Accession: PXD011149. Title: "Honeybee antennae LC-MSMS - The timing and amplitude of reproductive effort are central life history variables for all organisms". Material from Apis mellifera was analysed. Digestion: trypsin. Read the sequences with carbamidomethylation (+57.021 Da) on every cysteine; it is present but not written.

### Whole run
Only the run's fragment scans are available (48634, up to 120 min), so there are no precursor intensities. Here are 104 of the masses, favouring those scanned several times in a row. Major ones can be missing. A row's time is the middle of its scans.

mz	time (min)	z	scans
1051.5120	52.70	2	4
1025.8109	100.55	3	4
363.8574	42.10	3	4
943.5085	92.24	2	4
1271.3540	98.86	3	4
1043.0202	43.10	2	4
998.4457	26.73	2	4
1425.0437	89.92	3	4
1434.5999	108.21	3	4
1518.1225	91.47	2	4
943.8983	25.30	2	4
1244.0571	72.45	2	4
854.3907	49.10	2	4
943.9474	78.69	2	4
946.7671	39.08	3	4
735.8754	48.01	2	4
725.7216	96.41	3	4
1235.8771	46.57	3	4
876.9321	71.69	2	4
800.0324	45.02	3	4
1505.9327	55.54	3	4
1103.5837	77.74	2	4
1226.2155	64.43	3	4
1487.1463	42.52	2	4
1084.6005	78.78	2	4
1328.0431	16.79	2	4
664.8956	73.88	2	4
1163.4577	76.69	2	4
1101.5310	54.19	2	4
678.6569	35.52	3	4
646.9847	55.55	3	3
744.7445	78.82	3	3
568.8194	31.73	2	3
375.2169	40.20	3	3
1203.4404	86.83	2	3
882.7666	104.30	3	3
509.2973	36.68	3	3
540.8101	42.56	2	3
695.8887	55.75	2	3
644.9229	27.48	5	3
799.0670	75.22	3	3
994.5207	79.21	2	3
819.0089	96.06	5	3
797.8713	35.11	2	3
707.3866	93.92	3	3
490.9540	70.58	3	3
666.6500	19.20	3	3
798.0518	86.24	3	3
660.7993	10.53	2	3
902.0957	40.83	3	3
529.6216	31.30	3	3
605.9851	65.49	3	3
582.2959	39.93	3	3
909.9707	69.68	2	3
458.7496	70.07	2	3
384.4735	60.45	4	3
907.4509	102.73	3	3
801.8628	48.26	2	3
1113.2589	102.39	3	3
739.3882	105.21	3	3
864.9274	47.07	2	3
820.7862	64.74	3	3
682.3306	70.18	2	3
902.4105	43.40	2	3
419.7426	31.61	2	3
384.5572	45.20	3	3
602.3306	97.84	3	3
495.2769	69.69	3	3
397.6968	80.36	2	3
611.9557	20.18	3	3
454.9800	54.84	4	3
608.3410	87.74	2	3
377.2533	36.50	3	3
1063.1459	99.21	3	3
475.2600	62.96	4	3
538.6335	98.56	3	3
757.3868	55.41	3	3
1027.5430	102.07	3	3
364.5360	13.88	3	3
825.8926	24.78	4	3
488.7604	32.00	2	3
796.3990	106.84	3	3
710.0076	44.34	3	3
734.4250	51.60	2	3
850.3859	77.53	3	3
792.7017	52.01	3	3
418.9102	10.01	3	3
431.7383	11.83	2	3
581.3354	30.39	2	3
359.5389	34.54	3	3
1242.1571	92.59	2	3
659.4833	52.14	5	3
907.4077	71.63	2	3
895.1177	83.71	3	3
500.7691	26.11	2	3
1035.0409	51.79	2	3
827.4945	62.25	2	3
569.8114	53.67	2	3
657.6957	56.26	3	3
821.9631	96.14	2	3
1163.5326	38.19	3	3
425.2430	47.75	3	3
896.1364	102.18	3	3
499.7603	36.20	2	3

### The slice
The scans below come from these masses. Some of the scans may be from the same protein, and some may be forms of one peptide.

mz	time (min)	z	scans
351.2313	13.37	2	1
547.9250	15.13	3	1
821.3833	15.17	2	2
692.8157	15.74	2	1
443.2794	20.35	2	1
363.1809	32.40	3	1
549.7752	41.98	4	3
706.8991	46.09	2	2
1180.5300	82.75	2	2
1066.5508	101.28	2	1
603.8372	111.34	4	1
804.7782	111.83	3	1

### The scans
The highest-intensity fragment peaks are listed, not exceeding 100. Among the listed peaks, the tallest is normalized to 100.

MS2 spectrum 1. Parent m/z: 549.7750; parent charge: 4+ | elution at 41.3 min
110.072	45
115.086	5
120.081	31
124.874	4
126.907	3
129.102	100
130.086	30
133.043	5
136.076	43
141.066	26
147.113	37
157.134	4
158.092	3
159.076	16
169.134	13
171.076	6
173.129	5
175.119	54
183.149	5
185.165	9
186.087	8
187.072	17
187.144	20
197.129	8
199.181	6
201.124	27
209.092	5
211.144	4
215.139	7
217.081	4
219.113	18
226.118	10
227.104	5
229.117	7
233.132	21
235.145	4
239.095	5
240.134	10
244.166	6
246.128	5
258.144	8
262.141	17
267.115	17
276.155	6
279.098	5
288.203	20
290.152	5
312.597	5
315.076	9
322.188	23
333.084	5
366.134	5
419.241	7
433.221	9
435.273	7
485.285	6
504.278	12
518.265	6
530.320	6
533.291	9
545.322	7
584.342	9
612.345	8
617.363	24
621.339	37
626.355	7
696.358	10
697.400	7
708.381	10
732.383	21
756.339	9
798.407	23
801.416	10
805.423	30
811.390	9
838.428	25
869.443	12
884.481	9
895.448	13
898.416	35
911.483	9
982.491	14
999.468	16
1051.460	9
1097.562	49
First choice: ADVIRDQIANTTSDYEKEK
Match probability: 0.99
Next best: nothing close
Identified fragments: {"129.102": "y_1-18", "136.076": "imm. Y", "147.113": "y_1", "898.416": "y_7", "130.086": "y_1-17", "798.407": "b_7", "187.072": "b_2", "999.468": "y_8", "159.076": "a_2", "696.358": "y_5", "811.390": "y_6", "533.291": "y_4", "911.483": "b_8", "258.144": "a_3", "276.155": "y_2"}

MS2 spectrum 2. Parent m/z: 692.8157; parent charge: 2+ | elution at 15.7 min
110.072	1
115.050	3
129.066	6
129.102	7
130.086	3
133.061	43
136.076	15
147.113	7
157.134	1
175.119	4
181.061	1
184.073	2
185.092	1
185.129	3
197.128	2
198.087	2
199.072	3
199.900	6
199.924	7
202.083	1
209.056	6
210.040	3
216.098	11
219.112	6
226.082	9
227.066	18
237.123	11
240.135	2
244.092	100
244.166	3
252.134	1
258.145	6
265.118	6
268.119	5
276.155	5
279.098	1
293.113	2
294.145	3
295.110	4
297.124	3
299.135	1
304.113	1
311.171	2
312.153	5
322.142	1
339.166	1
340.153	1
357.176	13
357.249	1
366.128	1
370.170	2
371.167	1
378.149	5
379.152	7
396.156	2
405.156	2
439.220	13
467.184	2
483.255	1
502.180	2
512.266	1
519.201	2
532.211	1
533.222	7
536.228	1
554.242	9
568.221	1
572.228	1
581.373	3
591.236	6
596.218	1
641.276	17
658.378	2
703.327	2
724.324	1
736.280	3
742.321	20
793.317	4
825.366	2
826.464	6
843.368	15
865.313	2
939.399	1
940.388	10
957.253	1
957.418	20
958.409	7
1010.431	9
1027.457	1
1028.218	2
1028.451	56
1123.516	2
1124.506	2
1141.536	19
First choice: DQIANTTSDYEK
Match probability: 0.99
Next best: nothing close
Identified fragments: {"244.092": "b_2", "1028.451": "y_9", "957.418": "y_8", "742.321": "y_6", "1141.536": "y_10", "227.066": "b_2-17", "641.276": "y_5", "136.076": "imm. Y", "843.368": "y_7", "439.220": "y_3", "357.176": "b_3", "216.098": "a_2", "940.388": "y_8-17", "226.082": "b_2-18", "554.242": "y_4", "147.113": "y_1", "129.102": "y_1-18", "265.118": "internal-YE-28", "258.145": "y_2-18", "276.155": "y_2", "130.086": "y_1-17", "185.129": "internal-IA", "1124.506": "y_10-17", "825.366": "y_7-18", "1123.516": "y_10-18", "293.113": "internal-YE", "339.166": "b_3-18", "304.113": "internal-TSD", "157.134": "internal-IA-28", "939.399": "y_8-18", "279.098": "internal-DY", "340.153": "b_3-17", "366.128": "internal-SDY"}

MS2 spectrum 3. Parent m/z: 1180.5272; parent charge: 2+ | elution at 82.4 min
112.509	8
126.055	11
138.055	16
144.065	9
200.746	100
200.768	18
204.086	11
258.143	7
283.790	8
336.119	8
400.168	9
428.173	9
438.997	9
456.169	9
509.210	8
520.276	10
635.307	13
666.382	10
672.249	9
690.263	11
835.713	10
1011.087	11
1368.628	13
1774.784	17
First choice: VSDGNLGYDALNDEYVDMIEK
Match probability: 0.60
Next best: nothing close
Identified fragments: {"1774.784": "y_15", "635.307": "y_5", "1368.628": "y_11", "520.276": "y_4", "456.169": "b_5-17", "509.210": "internal-YVDM", "336.119": "internal-GYD", "258.143": "y_2-18"}

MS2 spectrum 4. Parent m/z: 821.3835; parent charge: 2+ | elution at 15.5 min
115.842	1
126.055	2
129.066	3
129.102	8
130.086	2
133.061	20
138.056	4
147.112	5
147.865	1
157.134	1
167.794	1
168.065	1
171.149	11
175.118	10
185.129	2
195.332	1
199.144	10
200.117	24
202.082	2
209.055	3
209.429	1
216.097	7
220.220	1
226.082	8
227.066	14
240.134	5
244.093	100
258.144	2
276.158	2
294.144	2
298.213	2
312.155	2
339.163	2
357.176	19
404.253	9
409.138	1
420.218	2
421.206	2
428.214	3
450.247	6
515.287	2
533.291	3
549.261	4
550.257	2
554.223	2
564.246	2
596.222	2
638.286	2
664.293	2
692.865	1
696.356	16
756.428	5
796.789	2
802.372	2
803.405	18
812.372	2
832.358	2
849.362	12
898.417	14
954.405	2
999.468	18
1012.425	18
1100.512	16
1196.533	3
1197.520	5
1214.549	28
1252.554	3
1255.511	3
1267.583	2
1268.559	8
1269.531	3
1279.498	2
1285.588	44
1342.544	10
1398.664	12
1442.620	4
Relative to scan 2, the neutral mass is about 257.14 Da heavier. Shared peaks include that scan's b_2, b_3, y_1 and y_2. Shifted by that mass: that scan's y_3 to 696.356 (y_5 here), y_5 to 898.417 (y_7 here), y_6 to 999.468 (y_8 here), y_7 to 1100.512 (y_9 here), y_8 to 1214.549 (y_10 here).
First choice: DQIANTTSDYEKEK
Match probability: 0.99
Next best: nothing close
Identified fragments: {"244.093": "b_2", "1285.588": "y_11", "1214.549": "y_10", "357.176": "b_3", "999.468": "y_8", "1100.512": "y_9", "696.356": "y_5", "227.066": "b_2-17", "898.417": "y_7", "1398.664": "y_12", "404.253": "y_3", "226.082": "b_2-18", "1268.559": "y_11-17", "129.102": "y_1-18", "216.097": "a_2", "147.112": "y_1", "1197.520": "y_10-17", "428.214": "b_4", "533.291": "y_4", "1196.533": "y_10-18", "1267.583": "y_11-18", "258.144": "y_2-18", "185.129": "internal-IA", "276.158": "y_2", "130.086": "y_1-17", "515.287": "y_4-18", "339.163": "b_3-18", "812.372": "prec-18^2", "421.206": "internal-YEK", "157.134": "internal-IA-28"}
Probably mixed in: VVVSNEYGQDESSAR/2 at m/z 820.38, with y_1 175.118, b_2 199.144, b_3 298.213, y_4 420.218, y_5 549.261, y_6 664.293, y_11 1255.511, y_12 1342.544

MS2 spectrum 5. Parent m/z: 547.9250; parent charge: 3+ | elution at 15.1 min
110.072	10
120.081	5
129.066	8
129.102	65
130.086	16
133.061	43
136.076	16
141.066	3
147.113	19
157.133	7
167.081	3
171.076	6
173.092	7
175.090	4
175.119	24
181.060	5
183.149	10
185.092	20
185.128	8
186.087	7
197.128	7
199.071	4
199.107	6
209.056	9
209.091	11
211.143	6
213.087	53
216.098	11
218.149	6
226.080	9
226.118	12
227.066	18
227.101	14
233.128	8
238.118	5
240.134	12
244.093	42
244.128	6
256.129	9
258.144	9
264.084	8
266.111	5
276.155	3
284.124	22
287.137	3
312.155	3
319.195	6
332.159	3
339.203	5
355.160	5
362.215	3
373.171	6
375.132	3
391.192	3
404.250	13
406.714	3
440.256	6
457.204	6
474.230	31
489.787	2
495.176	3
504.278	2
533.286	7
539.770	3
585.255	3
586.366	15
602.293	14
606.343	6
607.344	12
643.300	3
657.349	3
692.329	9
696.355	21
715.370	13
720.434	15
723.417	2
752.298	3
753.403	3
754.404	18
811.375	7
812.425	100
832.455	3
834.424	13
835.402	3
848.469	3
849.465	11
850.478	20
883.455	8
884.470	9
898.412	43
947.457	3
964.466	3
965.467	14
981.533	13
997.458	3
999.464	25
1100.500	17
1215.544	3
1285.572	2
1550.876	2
Same neutral mass as scan 4, in a different charge state and at about the same time. Recurring here: that scan's y_2, y_3, y_4, y_5, y_7, y_8, y_9 and y_11.
First choice: DQIANTTSDYEKEK
Match probability: 0.99
Next best: nothing close
Identified fragments: {"129.102": "y_1-18", "898.412": "y_7", "244.093": "b_2", "999.464": "y_8", "696.355": "y_5", "147.113": "y_1", "227.066": "b_2-17", "1100.500": "y_9", "130.086": "y_1-17", "136.076": "imm. Y", "404.250": "y_3", "216.098": "a_2", "226.080": "b_2-18", "258.144": "y_2-18", "533.286": "y_4", "811.375": "y_6", "276.155": "y_2", "643.300": "b_6", "1285.572": "y_11"}

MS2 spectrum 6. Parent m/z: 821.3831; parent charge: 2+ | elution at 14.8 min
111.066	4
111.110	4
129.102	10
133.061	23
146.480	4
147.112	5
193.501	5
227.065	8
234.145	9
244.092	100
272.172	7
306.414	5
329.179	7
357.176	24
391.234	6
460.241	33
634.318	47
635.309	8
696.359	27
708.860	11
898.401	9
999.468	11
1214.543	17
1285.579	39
The same precursor as scan 4. Recurring here: that scan's b_2, b_3, y_1, y_5, y_7, y_8, y_10 and y_11.
First choice: DQIANTTSDYEKEK
Match probability: 0.99
Next best: nothing close
Identified fragments: {"244.092": "b_2", "1285.579": "y_11", "696.359": "y_5", "357.176": "b_3", "1214.543": "y_10", "999.468": "y_8", "129.102": "y_1-18", "898.401": "y_7", "227.065": "b_2-17", "329.179": "a_3", "147.112": "y_1"}

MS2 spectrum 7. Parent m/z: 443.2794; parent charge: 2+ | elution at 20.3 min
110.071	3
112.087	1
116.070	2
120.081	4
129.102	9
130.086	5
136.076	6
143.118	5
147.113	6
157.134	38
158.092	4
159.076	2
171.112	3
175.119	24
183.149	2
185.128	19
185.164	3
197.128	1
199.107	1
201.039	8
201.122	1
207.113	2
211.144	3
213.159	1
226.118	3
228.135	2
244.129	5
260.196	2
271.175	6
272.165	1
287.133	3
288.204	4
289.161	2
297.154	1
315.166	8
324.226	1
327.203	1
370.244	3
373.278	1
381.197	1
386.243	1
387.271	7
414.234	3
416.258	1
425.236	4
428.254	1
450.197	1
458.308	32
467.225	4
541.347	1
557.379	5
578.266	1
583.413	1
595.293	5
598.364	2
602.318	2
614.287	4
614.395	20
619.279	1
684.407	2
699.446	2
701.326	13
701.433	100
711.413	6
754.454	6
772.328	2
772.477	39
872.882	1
First choice: LASGVAVLR
Match probability: 0.99
Next best: nothing close
Identified fragments: {"701.433": "y_7", "772.477": "y_8", "157.134": "a_2", "458.308": "y_4", "175.119": "y_1", "614.395": "y_6", "185.128": "b_2", "315.166": "internal-ASGV", "387.271": "y_3", "271.175": "y_2-17", "754.454": "y_8-18", "244.129": "internal-SGV", "557.379": "y_5", "143.118": "internal-VA-28", "288.204": "y_2", "158.092": "y_1-17", "171.112": "internal-VA", "370.244": "y_3-17", "226.118": "internal-SGV-18", "185.164": "internal-VL-28", "598.364": "b_7", "159.076": "internal-AS", "684.407": "y_7-17", "228.135": "internal-GVA", "327.203": "internal-GVAV", "213.159": "internal-VL", "428.254": "b_5", "112.087": "imm. R-17", "272.165": "b_3"}

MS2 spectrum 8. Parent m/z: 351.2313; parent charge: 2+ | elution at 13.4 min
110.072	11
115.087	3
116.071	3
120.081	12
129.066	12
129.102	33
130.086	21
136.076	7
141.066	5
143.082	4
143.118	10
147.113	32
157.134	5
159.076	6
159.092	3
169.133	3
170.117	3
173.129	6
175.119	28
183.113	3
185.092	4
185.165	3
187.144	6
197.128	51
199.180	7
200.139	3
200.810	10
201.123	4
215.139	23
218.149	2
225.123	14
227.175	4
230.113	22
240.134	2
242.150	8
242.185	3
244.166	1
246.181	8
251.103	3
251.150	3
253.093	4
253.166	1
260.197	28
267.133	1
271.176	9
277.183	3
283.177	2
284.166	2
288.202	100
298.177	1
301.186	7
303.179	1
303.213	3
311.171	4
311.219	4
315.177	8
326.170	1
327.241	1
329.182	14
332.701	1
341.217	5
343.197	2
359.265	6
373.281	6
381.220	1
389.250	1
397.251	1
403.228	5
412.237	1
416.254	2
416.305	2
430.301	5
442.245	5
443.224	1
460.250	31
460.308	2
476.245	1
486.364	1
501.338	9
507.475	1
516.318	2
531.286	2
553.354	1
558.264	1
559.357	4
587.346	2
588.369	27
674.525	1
First choice: ISAAVLK
Match probability: 0.95
Next best: nothing close
Identified fragments: {"129.102": "y_1-18", "147.113": "y_1", "260.197": "y_2", "588.369": "y_6", "230.113": "internal-SAA", "130.086": "y_1-17", "329.182": "internal-SAAV", "501.338": "y_5", "242.150": "internal-AAV", "359.265": "y_3", "173.129": "a_2", "430.301": "y_4", "201.123": "b_2", "242.185": "y_2-18", "183.113": "b_2-18", "343.197": "b_4", "244.166": "a_3"}

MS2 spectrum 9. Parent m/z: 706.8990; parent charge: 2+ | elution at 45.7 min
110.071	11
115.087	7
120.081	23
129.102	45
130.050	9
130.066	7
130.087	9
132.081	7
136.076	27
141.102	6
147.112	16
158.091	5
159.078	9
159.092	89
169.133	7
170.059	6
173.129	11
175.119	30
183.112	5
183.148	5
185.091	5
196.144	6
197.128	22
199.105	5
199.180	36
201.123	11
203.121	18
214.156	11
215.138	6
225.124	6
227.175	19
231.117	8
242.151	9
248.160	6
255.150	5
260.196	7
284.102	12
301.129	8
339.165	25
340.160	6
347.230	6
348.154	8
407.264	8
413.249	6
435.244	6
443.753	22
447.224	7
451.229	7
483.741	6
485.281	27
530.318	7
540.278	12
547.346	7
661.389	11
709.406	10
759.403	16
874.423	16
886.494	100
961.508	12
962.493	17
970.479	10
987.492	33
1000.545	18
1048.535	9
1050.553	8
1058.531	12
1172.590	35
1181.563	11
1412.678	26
First choice: LLWNPQNTVVTK
Match probability: 0.99
Next best: nothing close
Identified fragments: {"886.494": "y_8", "159.092": "imm. W", "129.102": "y_1-18", "199.180": "a_2", "443.753": "y_8^2", "227.175": "b_2", "1000.545": "y_9", "147.112": "y_1", "540.278": "internal-PQNTV", "661.389": "y_6", "130.087": "y_1-17", "530.318": "y_5-17", "547.346": "y_5", "413.249": "b_3", "435.244": "y_8-17^2", "347.230": "y_3", "340.160": "internal-NPQ", "248.160": "y_2"}

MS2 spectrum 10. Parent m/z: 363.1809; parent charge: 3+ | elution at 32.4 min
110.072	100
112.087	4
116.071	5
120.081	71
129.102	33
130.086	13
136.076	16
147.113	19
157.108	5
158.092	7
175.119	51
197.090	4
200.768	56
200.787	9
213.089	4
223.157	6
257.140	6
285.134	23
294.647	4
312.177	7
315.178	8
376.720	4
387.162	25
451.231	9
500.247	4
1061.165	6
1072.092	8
First choice: RDDIHEFR
Match probability: 0.99
Next best: nothing close
Identified fragments: {"110.072": "imm. H", "120.081": "imm. F", "175.119": "y_1", "387.162": "b_3", "451.231": "y_3", "158.092": "y_1-17", "157.108": "y_1-18", "500.247": "b_4", "294.647": "y_4^2", "112.087": "imm. R-17"}

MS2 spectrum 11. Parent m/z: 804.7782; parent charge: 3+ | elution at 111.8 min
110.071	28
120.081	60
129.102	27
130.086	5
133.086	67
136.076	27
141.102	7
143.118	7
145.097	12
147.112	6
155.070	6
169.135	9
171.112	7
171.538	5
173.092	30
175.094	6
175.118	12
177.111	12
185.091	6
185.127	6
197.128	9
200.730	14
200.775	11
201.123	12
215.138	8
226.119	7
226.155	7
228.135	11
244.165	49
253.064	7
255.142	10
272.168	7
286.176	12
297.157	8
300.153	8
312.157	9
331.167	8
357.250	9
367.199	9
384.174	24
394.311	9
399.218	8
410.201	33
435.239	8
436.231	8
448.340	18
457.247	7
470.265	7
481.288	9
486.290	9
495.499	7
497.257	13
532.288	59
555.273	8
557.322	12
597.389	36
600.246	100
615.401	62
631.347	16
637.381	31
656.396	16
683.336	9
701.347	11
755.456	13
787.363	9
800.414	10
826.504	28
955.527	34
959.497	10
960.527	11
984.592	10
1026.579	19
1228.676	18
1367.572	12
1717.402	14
First choice: TALTDAAGVASLLTTAEAVVAELPK
Match probability: 0.99
Next best: nothing close
Identified fragments: {"244.165": "y_2", "173.092": "b_2", "826.504": "y_8", "129.102": "y_1-18", "1026.579": "y_10", "1228.676": "y_12", "656.396": "y_6", "145.097": "a_2", "286.176": "b_3", "701.347": "b_8", "228.135": "internal-AGV", "800.414": "b_9", "357.250": "y_3", "683.336": "b_8-18", "486.290": "y_4", "555.273": "b_6-18", "300.153": "internal-EAV", "226.155": "y_2-18", "147.112": "y_1", "130.086": "y_1-17"}

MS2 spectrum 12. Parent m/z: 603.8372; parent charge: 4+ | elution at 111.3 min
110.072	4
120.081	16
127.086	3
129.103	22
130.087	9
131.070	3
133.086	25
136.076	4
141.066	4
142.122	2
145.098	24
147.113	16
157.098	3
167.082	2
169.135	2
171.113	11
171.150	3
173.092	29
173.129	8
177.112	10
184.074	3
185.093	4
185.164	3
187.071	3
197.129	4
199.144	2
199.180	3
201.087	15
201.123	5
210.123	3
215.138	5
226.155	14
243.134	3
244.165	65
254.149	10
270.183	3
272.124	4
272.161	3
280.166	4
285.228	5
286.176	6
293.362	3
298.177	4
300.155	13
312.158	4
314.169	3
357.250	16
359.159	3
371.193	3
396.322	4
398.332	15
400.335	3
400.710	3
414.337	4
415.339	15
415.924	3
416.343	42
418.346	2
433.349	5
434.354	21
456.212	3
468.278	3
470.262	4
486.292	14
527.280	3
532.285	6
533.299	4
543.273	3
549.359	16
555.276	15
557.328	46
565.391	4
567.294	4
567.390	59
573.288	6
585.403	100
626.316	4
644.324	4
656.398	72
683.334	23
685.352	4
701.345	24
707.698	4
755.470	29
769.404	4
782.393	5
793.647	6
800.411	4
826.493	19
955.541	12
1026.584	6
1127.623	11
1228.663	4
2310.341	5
The same neutral mass as scan 11, at another charge and at about the same time. Shared peaks include scan 11's y_1, y_2, y_3, y_4, y_6, y_8, y_10 and y_12.
First choice: TALTDAAGVASLLTTAEAVVAELPK
Match probability: 0.99
Next best: nothing close
Identified fragments: {"656.398": "y_6", "244.165": "y_2", "557.328": "y_5", "173.092": "b_2", "755.470": "y_7", "701.345": "b_8", "145.098": "a_2", "683.334": "b_8-18", "129.103": "y_1-18", "826.493": "y_8", "357.250": "y_3", "147.113": "y_1", "201.087": "internal-AE", "555.276": "b_6-18", "486.292": "y_4", "226.155": "y_2-18", "300.155": "internal-EAV", "955.541": "y_9", "171.113": "internal-VA", "1127.623": "y_11", "254.149": "internal-ASL-18", "130.087": "y_1-17", "173.129": "internal-SL-28", "573.288": "b_6", "1026.584": "y_10", "286.176": "b_3", "215.138": "internal-LT", "201.123": "internal-SL", "782.393": "b_9-18", "1228.663": "y_12", "800.411": "b_9", "197.129": "internal-LT-18", "644.324": "b_7", "626.316": "b_7-18", "272.124": "internal-AEA", "468.278": "y_4-18", "171.150": "internal-VV-28", "371.193": "internal-AEAV", "157.098": "internal-GV", "314.169": "internal-AEL", "272.161": "internal-ASL", "243.134": "internal-EL", "187.071": "internal-DA", "270.183": "internal-AVV", "359.159": "internal-TDAA", "199.144": "internal-VV"}

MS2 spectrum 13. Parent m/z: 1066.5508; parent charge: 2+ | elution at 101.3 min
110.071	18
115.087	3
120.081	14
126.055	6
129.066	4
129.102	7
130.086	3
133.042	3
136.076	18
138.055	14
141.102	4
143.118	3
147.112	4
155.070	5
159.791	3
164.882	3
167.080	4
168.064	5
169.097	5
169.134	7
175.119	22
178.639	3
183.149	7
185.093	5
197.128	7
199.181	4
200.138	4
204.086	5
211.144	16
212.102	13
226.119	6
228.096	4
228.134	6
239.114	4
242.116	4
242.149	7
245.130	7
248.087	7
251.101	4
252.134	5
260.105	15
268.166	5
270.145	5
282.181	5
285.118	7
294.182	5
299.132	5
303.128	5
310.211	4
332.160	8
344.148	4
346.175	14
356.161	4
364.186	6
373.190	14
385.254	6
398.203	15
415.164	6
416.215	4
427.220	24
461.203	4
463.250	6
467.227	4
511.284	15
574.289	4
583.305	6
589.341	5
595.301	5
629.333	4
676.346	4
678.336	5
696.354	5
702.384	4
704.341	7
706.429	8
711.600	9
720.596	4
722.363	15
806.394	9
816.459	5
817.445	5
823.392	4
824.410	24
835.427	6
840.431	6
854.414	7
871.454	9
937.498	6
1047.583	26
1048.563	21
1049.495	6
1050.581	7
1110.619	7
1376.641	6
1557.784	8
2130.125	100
First choice: LMQVSYIPLTDPATQLLND
Match probability: 0.60
Next best: nothing close
Identified fragments: {"136.076": "imm. Y", "722.363": "b_6", "373.190": "b_3", "871.454": "y_8", "248.087": "y_2", "854.414": "y_8-17", "704.341": "b_6-18", "245.130": "b_2", "835.427": "b_7", "356.161": "b_3-17", "344.148": "y_3-17"}

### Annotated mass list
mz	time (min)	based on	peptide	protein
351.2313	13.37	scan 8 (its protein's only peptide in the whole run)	ISAAVLK	Quinone oxidoreductase-like protein 2-like (A0A7M6UW21) (rests on one peptide)
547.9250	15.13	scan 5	DQIANTTSDYEKEK	Heat shock protein 60A (A0A7M7R753)
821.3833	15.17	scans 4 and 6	DQIANTTSDYEKEK	Heat shock protein 60A (A0A7M7R753)
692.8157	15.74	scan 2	DQIANTTSDYEK	Heat shock protein 60A (A0A7M7R753)
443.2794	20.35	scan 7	LASGVAVLR	Heat shock protein 60A (A0A7M7R753)
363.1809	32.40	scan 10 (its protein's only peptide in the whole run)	RDDIHEFR	E3 ubiquitin-protein ligase (A0A7M7IKM5) (rests on one peptide)
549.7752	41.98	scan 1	ADVIRDQIANTTSDYEKEK	Heat shock protein 60A (A0A7M7R753)
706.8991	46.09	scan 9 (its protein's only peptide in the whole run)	LLWNPQNTVVTK	AP-1 complex subunit gamma (A0A7M7MRZ2) (rests on one peptide)
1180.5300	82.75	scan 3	VSDGNLGYDALNDEYVDMIEK (uncertain)	Heat shock protein 60A (A0A7M7R753), if the peptide is right
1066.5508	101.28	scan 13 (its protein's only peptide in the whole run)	LMQVSYIPLTDPATQLLND (uncertain)	Protein-L-isoaspartate O-methyltransferase (A0A7M7MKE2), if the peptide is right (rests on one peptide)
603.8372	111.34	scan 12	TALTDAAGVASLLTTAEAVVAELPK	Heat shock protein 60A (A0A7M7R753)
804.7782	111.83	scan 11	TALTDAAGVASLLTTAEAVVAELPK	Heat shock protein 60A (A0A7M7R753)

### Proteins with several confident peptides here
- Scans 1, 2, 4, 5, 6, 7, 11 and 12: 5 peptides of Heat shock protein 60A (409384, A0A7M7R753). These scans cover residues 366-384, 392-400 and 520-544 of its 570 residues. Scan 3 may belong here too.